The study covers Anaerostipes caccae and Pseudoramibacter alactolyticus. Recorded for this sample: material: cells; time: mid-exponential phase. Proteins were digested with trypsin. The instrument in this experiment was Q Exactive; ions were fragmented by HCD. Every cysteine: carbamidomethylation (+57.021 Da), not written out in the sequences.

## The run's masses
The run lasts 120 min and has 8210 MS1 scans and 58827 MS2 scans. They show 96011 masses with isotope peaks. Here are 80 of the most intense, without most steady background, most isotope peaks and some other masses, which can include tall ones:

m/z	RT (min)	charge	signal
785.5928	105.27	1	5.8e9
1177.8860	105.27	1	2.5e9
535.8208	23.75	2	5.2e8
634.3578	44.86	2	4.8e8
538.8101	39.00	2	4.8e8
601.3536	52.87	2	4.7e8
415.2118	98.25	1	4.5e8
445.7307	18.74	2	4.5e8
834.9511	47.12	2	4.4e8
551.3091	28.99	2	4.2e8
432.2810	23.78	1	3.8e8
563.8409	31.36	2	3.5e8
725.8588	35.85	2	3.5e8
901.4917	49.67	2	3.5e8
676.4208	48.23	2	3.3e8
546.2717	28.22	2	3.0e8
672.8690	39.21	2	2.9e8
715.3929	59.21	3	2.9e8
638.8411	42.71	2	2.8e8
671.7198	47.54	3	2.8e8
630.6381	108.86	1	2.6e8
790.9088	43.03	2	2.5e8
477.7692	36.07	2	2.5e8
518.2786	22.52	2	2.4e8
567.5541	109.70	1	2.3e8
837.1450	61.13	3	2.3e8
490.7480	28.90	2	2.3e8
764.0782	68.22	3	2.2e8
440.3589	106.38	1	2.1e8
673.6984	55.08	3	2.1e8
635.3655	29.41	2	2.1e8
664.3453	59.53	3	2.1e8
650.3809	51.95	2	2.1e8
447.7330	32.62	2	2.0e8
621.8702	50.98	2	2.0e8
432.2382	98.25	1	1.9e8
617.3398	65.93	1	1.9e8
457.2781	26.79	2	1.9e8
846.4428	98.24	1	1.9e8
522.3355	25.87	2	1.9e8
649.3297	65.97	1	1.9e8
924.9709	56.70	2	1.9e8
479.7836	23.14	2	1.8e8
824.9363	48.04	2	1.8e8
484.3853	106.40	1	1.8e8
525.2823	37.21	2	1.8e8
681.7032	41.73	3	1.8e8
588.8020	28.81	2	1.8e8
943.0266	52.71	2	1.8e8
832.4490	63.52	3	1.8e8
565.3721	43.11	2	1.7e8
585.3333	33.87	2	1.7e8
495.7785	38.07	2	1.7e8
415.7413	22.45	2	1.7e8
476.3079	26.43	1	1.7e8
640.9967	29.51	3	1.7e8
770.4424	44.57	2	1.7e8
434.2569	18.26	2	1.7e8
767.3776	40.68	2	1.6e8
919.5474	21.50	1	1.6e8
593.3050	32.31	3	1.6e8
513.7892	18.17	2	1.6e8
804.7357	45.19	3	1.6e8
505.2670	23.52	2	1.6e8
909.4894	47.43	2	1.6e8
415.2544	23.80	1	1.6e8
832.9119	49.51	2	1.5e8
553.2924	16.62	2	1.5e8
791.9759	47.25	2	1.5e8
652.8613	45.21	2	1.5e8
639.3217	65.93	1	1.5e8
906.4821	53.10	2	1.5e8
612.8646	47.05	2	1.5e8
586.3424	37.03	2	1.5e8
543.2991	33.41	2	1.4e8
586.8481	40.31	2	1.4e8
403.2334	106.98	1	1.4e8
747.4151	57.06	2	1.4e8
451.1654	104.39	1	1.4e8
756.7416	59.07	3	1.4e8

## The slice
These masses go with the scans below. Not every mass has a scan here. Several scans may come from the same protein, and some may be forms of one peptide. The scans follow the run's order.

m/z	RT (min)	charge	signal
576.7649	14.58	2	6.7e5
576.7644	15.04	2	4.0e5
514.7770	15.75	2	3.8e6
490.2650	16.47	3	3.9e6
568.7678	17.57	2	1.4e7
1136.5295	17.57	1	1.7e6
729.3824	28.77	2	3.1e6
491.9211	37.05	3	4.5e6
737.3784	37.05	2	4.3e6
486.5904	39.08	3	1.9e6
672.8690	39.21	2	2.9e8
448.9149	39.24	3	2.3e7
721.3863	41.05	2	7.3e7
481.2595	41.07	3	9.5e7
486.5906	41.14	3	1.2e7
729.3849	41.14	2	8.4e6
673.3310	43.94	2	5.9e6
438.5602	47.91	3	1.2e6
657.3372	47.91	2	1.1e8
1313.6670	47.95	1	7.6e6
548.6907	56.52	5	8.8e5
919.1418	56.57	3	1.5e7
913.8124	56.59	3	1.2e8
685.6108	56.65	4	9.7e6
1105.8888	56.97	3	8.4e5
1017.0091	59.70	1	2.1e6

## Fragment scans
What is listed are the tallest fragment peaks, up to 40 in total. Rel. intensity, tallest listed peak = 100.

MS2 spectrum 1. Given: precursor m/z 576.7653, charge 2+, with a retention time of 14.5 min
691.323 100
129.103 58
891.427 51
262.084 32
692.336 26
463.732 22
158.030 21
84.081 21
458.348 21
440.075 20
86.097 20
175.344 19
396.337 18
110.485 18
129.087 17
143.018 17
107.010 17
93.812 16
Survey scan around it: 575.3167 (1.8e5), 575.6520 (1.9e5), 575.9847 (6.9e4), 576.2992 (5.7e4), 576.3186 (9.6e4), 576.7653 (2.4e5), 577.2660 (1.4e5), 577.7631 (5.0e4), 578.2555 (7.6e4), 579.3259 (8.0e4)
Proposed peptides:
1. GGM[Oxidation]SIAQSEEK (prob. 60%)
Fragment matches: imm(K-NH3) = 84.081, imm(L/I) = 86.097, y1-H2O = 129.103, b3 = 262.084, y6 = 691.323, y8 = 891.427

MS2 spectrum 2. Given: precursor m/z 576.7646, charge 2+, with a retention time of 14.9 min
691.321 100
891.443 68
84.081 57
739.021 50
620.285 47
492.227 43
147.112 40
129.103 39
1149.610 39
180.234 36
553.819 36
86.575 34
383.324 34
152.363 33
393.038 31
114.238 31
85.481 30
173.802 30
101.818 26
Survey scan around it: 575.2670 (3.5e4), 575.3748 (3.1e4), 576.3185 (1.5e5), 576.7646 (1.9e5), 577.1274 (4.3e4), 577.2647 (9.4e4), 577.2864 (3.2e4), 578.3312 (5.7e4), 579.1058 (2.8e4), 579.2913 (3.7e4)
Proposed peptides:
1. GGM[Oxidation]SIAQSEEK (prob. 99%)
Fragment matches: imm(K-NH3) = 84.081, y1-H2O = 129.103, y1 = 147.112, y4 = 492.227, y5 = 620.285, y6 = 691.321, y8 = 891.443

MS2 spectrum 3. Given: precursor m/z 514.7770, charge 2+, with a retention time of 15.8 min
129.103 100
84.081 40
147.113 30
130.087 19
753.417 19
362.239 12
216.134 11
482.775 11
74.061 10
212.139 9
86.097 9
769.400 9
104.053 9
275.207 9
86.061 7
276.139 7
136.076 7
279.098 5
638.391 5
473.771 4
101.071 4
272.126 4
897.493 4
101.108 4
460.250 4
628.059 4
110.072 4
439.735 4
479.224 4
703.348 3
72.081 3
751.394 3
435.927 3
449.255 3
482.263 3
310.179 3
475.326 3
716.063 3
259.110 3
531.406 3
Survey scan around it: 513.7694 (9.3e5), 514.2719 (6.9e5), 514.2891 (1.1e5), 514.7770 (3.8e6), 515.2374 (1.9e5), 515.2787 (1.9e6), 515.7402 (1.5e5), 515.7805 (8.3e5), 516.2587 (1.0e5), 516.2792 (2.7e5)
Proposed peptides:
1. M[Oxidation]KDYLSKK (prob. 99%)
Fragment matches: imm(K-NH3) = 84.081, imm(L/I) = 86.097, imm(K) = 101.108, imm(M) = 104.053, y1-H2O = 129.103, y1-NH3 = 130.087, imm(Y) = 136.076, y1 = 147.113, b2-CH4SO = 212.139, b2-NH3 = 259.110, y2 = 275.207, b2 = 276.139, y3 = 362.239, y4 = 475.326, precursor-CH4SO^2 = 482.775, y5 = 638.391, y6 = 753.417

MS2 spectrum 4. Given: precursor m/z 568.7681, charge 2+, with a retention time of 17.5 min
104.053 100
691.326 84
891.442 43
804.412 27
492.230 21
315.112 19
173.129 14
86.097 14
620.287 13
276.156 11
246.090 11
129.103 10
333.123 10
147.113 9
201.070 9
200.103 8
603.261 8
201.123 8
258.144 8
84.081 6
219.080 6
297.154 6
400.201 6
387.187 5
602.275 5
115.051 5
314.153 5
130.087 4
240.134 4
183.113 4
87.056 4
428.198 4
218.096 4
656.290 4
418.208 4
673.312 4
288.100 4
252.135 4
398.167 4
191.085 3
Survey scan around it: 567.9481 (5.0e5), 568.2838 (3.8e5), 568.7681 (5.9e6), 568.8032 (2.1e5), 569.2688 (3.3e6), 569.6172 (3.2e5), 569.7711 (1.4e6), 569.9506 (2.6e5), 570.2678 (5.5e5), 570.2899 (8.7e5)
Relative to scan 2, this peptide measures about 15.99 Da lighter. Recurring here: scan 2's y1, y4, y5, y6 and y8.
Proposed peptides:
1. GGMSIAQSEEK (prob. 99%)
Fragment matches: imm(K-NH3) = 84.081, imm(L/I) = 86.097, a2 = 87.056, imm(M) = 104.053, b2 = 115.051, y1-H2O = 129.103, y1-NH3 = 130.087, y1 = 147.113, internal SI-CO = 173.129, internal SI-H2O = 183.113, internal MS-CO = 191.085, internal AQ = 200.103, internal MS-H2O = 201.070, internal SI = 201.123, a3 = 218.096, internal MS = 219.080, b3 = 246.090, y2-H2O = 258.144, y2 = 276.156, b4-H2O = 315.112, b4 = 333.123, y3-H2O = 387.187, b5-H2O = 428.198, y4 = 492.230, y5-H2O = 602.275, y5-NH3 = 603.261, y5 = 620.287, y6-H2O = 673.312, y6 = 691.326, y7 = 804.412, y8 = 891.442

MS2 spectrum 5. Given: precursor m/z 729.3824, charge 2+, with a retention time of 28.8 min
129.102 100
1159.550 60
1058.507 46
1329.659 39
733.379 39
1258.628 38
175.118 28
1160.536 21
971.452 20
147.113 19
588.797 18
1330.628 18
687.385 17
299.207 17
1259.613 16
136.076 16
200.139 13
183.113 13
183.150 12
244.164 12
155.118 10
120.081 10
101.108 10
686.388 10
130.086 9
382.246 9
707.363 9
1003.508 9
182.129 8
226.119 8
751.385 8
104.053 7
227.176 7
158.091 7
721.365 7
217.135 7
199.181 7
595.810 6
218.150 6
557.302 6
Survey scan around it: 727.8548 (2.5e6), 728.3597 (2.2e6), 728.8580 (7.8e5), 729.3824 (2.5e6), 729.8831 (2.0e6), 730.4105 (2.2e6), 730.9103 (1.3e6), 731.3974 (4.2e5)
Proposed peptides:
1. KAVTSGYW[Oxidation]NLFR (prob. 70%)
Fragment matches: a1 = 101.108, imm(F) = 120.081, imm(Y) = 136.076, y1-NH3 = 158.091, y1 = 175.118, b2-H2O = 182.129, b2-NH3 = 183.113, b2 = 200.139, b3 = 299.207, b4-H2O = 382.246, b7 = 707.363, y5 = 751.385, y8 = 1058.507, y9 = 1159.550, y10 = 1258.628, y11 = 1329.659

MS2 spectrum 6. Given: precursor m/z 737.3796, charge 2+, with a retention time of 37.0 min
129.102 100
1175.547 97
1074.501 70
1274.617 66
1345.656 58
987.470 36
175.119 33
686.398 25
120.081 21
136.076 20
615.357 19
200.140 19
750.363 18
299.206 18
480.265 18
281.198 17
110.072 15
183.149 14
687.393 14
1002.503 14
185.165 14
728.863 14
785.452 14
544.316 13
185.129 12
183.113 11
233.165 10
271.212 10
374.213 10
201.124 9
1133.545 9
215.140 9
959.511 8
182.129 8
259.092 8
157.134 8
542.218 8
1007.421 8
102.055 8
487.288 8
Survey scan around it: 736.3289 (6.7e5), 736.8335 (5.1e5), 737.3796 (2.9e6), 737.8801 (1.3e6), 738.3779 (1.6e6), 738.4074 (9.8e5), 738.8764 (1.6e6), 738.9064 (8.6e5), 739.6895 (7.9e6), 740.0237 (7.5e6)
Proposed peptides:
1. KAVTSGYW[Dioxidation]NLFR (prob. 85%)
Fragment matches: imm(F) = 120.081, imm(Y) = 136.076, y1 = 175.119, b2-H2O = 182.129, b2-NH3 = 183.113, b2 = 200.140, internal VT = 201.124, a3 = 271.212, b3-H2O = 281.198, b3 = 299.206, b5 = 487.288, precursor-NH3^2 = 728.863, y5-NH3 = 750.363, y7 = 987.470, y8 = 1074.501, y9 = 1175.547, y10 = 1274.617, y11 = 1345.656

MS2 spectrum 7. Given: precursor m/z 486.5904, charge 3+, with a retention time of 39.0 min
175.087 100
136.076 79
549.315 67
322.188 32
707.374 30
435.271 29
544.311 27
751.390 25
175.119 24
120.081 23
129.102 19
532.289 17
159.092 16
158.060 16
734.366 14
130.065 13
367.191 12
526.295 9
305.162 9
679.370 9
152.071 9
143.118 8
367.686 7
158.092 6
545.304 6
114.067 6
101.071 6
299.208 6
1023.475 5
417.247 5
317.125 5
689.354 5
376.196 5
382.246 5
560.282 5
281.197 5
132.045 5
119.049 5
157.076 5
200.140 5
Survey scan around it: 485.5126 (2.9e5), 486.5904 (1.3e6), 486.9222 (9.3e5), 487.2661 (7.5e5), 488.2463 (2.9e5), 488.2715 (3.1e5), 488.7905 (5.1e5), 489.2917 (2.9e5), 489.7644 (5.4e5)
Against scan 6, the neutral mass is about 16.00 Da lighter. Shared peaks include that scan's b2, b3 and y1.
Proposed peptides:
1. KAVTSGYW[Oxidation]NLFR (prob. 90%)
Fragment matches: imm(F) = 120.081, imm(Y) = 136.076, y1-NH3 = 158.092, imm(W) = 159.092, y1 = 175.119, b2 = 200.140, b3-H2O = 281.197, b3 = 299.208, y2-NH3 = 305.162, internal W[Oxidation]N = 317.125, y2 = 322.188, y5-NH3^2 = 367.686, y5^2 = 376.196, b4-H2O = 382.246, y3 = 435.271, b6-H2O = 526.295, y4-NH3 = 532.289, b6 = 544.311, y4 = 549.315, b10-NH3^2 = 560.282, b7 = 707.374, y5-NH3 = 734.366, y5 = 751.390

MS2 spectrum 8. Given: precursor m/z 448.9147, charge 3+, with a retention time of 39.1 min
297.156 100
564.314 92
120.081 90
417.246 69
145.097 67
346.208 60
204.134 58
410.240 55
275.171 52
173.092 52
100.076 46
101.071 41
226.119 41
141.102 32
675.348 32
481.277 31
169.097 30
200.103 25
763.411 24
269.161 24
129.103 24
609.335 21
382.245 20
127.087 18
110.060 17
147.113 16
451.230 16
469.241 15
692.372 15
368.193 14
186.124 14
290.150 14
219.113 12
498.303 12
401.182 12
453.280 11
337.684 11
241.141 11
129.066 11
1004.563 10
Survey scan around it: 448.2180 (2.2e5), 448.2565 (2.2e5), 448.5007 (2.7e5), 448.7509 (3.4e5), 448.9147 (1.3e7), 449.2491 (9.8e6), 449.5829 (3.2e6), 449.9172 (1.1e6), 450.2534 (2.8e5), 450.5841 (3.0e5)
Proposed peptides:
1. ATPAGAIAQFAAAGK (prob. 99%)
Fragment matches: imm(Q) = 101.071, imm(F) = 120.081, internal AG = 129.066, y1-H2O = 129.103, internal PA-CO = 141.102, a2 = 145.097, y1 = 147.113, internal PA = 169.097, b2 = 173.092, y2-H2O = 186.124, internal AQ = 200.103, y2 = 204.134, internal FA = 219.113, internal PAG = 226.119, y3 = 275.171, internal FAA = 290.150, internal PAGA = 297.156, y4 = 346.208, internal PAGAI = 410.240, y5 = 417.246, b6-H2O = 451.230, b6 = 469.241, internal PAGAIA = 481.277, y6 = 564.314, y7-NH3 = 675.348, y7 = 692.372, y8 = 763.411

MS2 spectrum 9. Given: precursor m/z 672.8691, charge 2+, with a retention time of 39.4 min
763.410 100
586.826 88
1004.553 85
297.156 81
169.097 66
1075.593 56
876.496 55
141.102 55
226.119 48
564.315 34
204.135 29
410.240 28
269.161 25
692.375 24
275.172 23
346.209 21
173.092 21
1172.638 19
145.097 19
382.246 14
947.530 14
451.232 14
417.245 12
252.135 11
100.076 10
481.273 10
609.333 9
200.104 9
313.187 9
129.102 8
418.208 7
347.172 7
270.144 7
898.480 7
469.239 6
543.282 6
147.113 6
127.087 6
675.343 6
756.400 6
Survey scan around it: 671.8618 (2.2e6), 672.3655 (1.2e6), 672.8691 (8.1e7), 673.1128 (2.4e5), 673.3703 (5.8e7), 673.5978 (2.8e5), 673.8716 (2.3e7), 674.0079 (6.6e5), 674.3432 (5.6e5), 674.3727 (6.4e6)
The same neutral mass as scan 8, at another charge and at about the same time. The peaks in common include that scan's y1, y2, y3, y4, y5, y6, y7 and y8.
Proposed peptides:
1. ATPAGAIAQFAAAGK (prob. 99%)
Fragment matches: y1-H2O = 129.102, internal PA-CO = 141.102, a2 = 145.097, y1 = 147.113, internal PA = 169.097, b2 = 173.092, internal AQ = 200.104, y2 = 204.135, internal PAG = 226.119, b3-H2O = 252.135, b3 = 270.144, y3 = 275.172, internal PAGA = 297.156, internal IAQ = 313.187, y4 = 346.209, internal AQF = 347.172, internal PAGAI = 410.240, y5 = 417.245, internal AQFA = 418.208, b6-H2O = 451.232, b6 = 469.239, y6 = 564.315, y13^2 = 586.826, y7-NH3 = 675.343, y7 = 692.375, y8 = 763.410, y9 = 876.496, y10 = 947.530, y11 = 1004.553, y12 = 1075.593, y13 = 1172.638

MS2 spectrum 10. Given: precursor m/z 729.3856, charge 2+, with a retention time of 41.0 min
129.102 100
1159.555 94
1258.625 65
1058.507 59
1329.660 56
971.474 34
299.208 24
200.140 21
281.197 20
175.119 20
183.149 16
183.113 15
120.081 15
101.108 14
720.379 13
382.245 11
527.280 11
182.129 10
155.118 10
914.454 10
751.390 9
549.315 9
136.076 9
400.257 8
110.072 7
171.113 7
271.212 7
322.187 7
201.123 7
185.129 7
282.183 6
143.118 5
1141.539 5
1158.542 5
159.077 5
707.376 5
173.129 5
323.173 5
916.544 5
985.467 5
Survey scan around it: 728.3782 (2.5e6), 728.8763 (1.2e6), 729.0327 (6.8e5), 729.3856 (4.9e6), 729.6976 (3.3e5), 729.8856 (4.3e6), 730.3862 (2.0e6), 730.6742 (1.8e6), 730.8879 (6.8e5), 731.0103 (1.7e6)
Same neutral mass as scan 7, in a different charge state, but 2 min later. The peaks in common include that scan's b2, b3, b7, y1, y2, y4 and y5.
Proposed peptides:
1. KAVTSGYW[Oxidation]NLFR (prob. 90%)
Fragment matches: a1 = 101.108, imm(F) = 120.081, imm(Y) = 136.076, internal AV-CO = 143.118, internal AV = 171.113, internal VT-CO = 173.129, y1 = 175.119, b2-H2O = 182.129, b2-NH3 = 183.113, b2 = 200.140, internal VT = 201.123, a3 = 271.212, b3-H2O = 281.197, b3-NH3 = 282.183, b3 = 299.208, y2 = 322.187, b4-H2O = 382.245, b4 = 400.257, b6-NH3 = 527.280, y4 = 549.315, b7 = 707.376, precursor-H2O^2 = 720.379, y5 = 751.390, y6 = 914.454, y7 = 971.474, y8 = 1058.507, y9-H2O = 1141.539, y9 = 1159.555, y10 = 1258.625, y11 = 1329.660

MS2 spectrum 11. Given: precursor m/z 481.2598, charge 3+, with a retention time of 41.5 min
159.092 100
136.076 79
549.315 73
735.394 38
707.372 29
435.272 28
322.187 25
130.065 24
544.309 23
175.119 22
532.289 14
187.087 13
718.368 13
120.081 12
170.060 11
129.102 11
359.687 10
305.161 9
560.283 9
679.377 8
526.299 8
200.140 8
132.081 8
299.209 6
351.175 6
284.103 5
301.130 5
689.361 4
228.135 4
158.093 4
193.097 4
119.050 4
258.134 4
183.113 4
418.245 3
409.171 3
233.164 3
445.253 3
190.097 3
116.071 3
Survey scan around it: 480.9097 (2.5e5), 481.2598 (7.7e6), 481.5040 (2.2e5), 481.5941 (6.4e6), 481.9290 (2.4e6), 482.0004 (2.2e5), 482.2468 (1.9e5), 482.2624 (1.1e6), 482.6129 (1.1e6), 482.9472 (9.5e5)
Relative to scan 7, the neutral mass is about 15.99 Da lighter. The peaks in common include scan 7's b2, b3, b6, b7, y1, y2, y3 and y4. Shifted by that mass: that scan's y5 to 735.394.
Proposed peptides:
1. KAVTSGYWNLFR (prob. 99%)
Fragment matches: imm(F) = 120.081, imm(Y) = 136.076, y1-NH3 = 158.093, imm(W) = 159.092, y1 = 175.119, b2-NH3 = 183.113, b2 = 200.140, internal NL = 228.135, b3 = 299.209, internal WN = 301.130, y2-NH3 = 305.161, y2 = 322.187, y5-NH3^2 = 359.687, internal TSGY = 409.171, y3-NH3 = 418.245, y3 = 435.272, b6-H2O = 526.299, y4-NH3 = 532.289, b6 = 544.309, y4 = 549.315, a7 = 679.377, b7-H2O = 689.361, b7 = 707.372, y5-NH3 = 718.368, y5 = 735.394

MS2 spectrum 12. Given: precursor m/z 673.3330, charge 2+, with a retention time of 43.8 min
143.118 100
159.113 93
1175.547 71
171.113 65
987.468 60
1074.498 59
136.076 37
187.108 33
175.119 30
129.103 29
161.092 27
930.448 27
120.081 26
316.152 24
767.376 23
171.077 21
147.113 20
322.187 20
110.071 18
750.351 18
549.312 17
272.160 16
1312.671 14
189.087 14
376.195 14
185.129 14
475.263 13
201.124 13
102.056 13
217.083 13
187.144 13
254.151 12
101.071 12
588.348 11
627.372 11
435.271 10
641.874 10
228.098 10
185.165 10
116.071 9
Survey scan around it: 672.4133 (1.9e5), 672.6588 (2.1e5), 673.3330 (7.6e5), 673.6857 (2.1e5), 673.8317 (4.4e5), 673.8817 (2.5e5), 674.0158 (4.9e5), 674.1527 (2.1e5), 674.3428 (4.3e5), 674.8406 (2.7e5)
Compared with scan 6, this peptide measures about 128.09 Da lighter. Recurring here: that scan's y1, y7, y8 and y9. Shifted by that mass: scan 6's b3 to 171.113 (b2 here).
Proposed peptides:
1. AVTSGYW[Dioxidation]NLFR (prob. 90%)
Fragment matches: imm(F) = 120.081, imm(Y) = 136.076, a2 = 143.118, internal TS-CO = 161.092, internal TS-H2O = 171.077, b2 = 171.113, y1 = 175.119, internal TS = 189.087, internal VT = 201.124, b3-H2O = 254.151, b3 = 272.160, y2 = 322.187, y3 = 435.271, y4 = 549.312, y5-NH3 = 750.351, y5 = 767.376, y6 = 930.448, y7 = 987.468, y8 = 1074.498, y9 = 1175.547

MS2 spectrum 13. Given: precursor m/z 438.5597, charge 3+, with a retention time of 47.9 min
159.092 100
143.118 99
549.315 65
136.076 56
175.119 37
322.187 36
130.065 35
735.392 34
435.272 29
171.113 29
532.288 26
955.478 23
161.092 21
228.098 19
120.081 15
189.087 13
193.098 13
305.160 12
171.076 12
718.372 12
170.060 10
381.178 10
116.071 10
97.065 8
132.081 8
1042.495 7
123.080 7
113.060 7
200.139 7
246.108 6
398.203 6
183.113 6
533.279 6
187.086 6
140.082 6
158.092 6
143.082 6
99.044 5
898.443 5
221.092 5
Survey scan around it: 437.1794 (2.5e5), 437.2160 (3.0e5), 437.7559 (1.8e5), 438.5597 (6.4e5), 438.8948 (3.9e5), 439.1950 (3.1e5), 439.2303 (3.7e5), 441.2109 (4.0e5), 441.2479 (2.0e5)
Compared with scan 12, the neutral mass is about 31.99 Da lighter. Shared peaks include that scan's b2, y1, y2, y3 and y4. Moved by the same mass: that scan's y5 to 735.392, y7 to 955.478.
Proposed peptides:
1. AVTSGYWNLFR (prob. 99%)
Fragment matches: imm(F) = 120.081, imm(Y) = 136.076, a2 = 143.118, y1-NH3 = 158.092, imm(W) = 159.092, internal TS-CO = 161.092, internal TS-H2O = 171.076, b2 = 171.113, y1 = 175.119, internal TS = 189.087, internal GY-CO = 193.098, internal GY = 221.092, internal TSG-H2O = 228.098, internal TSG = 246.108, y2-NH3 = 305.160, y2 = 322.187, b5-H2O = 398.203, y3 = 435.272, y4-NH3 = 532.288, y4 = 549.315, y5-NH3 = 718.372, y5 = 735.392, y7 = 955.478

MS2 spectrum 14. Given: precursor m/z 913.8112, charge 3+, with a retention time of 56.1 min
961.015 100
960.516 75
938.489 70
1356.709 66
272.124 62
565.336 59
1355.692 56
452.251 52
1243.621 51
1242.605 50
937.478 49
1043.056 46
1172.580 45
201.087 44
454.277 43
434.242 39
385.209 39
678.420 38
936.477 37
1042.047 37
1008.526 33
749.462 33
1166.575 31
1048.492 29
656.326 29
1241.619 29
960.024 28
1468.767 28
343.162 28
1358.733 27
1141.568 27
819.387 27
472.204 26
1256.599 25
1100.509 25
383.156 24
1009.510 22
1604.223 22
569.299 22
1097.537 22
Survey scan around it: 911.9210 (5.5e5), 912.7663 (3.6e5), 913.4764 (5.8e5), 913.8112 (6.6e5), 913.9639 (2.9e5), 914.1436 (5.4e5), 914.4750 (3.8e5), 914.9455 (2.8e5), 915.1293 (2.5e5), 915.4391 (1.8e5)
Proposed peptides:
1. AIAEAEAYPGPSLIIAYAPCINHGIK (prob. 90%)
Fragment matches: internal AEA = 272.124, b4 = 385.209, internal PGPSL = 452.251, y4 = 454.277, internal PGPSLI = 565.336, b7 = 656.326, b8 = 819.387, y8 = 938.489, y18^2 = 961.015, y9 = 1009.510, y10 = 1172.580, y11 = 1243.621, y12 = 1356.709

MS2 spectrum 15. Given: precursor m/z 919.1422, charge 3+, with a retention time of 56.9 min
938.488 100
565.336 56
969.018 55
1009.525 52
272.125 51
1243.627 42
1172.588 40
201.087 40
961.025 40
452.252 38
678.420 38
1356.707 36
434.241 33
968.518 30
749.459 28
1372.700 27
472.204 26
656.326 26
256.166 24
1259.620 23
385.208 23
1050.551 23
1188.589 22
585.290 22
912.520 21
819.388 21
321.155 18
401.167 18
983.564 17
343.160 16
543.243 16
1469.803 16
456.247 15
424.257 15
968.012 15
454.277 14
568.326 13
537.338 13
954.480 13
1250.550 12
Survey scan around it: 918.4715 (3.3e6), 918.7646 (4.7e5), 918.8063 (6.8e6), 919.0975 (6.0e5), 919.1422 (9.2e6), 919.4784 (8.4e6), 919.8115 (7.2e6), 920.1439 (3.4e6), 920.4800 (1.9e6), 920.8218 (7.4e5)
Relative to scan 14, the neutral mass is about 15.99 Da heavier. Shared peaks include that scan's b7, b8, y4, y8, y9, y10, y11 and y12. Moved by the same mass, divided by the ion's charge: that scan's y18^2 to 969.018.
Proposed peptides:
1. AIAEAEAYP[Oxidation]GPSLIIAYAPCINHGIK (prob. 70%)
Fragment matches: internal AE = 201.087, b3 = 256.166, internal AEA = 272.125, b4 = 385.208, internal AEAE = 401.167, y4 = 454.277, b5 = 456.247, y5 = 568.326, b6 = 585.290, b7 = 656.326, b8 = 819.388, y8 = 938.488, y18^2 = 969.018, y9 = 1009.525, y19^2 = 1050.551, y10 = 1172.588, y11 = 1243.627, y12 = 1356.707, y13 = 1469.803

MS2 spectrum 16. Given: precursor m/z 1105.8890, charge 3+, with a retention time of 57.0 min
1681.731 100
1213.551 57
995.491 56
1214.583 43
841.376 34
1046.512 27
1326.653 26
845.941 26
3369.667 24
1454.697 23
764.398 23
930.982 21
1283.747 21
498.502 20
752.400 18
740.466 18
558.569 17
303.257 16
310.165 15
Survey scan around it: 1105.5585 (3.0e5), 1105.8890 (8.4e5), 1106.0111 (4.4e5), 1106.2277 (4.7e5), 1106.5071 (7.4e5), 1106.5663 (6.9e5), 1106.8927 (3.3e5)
Proposed peptides:
1. KKDLAAIAM[Oxidation]SYGYVYVAQISMGADYNQTVK picked at isotope +1 (prob. 90%)
Fragment matches: b7 = 740.466, y6 = 752.400, b14^2 = 764.398, b15^2 = 845.941, b17^2 = 930.982, y9 = 995.491, y11 = 1213.551, y12 = 1326.653, y13 = 1454.697

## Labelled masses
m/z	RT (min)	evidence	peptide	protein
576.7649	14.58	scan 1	GGM[Oxidation]SIAQSEEK (uncertain)	nifJ, if the peptide is right
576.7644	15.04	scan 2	GGM[Oxidation]SIAQSEEK	nifJ
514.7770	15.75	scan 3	M[Oxidation]KDYLSKK	nifJ
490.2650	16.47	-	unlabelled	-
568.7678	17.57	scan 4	GGMSIAQSEEK	nifJ
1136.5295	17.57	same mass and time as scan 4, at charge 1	GGMSIAQSEEK	nifJ
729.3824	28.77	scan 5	KAVTSGYW[Oxidation]NLFR (uncertain)	nifJ, if the peptide is right
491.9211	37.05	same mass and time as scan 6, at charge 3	KAVTSGYW[Dioxidation]NLFR	nifJ
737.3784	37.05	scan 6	KAVTSGYW[Dioxidation]NLFR	nifJ
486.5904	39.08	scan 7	KAVTSGYW[Oxidation]NLFR	nifJ
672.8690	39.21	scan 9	ATPAGAIAQFAAAGK	nifJ
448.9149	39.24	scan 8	ATPAGAIAQFAAAGK	nifJ
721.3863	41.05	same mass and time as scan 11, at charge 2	KAVTSGYWNLFR	nifJ
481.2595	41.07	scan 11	KAVTSGYWNLFR	nifJ
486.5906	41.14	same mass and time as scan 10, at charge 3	KAVTSGYW[Oxidation]NLFR	nifJ
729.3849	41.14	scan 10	KAVTSGYW[Oxidation]NLFR	nifJ
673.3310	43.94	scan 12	AVTSGYW[Dioxidation]NLFR	nifJ
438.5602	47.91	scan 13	AVTSGYWNLFR	nifJ
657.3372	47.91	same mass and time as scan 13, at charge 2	AVTSGYWNLFR	nifJ
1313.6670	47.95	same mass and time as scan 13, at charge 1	AVTSGYWNLFR	nifJ
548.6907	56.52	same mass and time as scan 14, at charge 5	AIAEAEAYPGPSLIIAYAPCINHGIK	nifJ
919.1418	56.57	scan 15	AIAEAEAYP[Oxidation]GPSLIIAYAPCINHGIK (uncertain)	nifJ, if the peptide is right
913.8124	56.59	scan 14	AIAEAEAYPGPSLIIAYAPCINHGIK	nifJ
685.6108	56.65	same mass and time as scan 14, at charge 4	AIAEAEAYPGPSLIIAYAPCINHGIK	nifJ
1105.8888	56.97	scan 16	KKDLAAIAM[Oxidation]SYGYVYVAQISMGADYNQTVK picked at isotope +1	nifJ
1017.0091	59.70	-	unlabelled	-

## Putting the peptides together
- Scans 2, 3, 4, 6, 7, 8, 9, 10, 11, 12, 13, 14 and 16: 7 peptides of Pyruvate:ferredoxin oxidoreductase (nifJ, B0MBA7, Anaerostipes caccae). These scans cover residues 953-960, 1009-1023 and 1027-1105 of its 1174 residues. Scans 1, 5 and 15 may belong here too.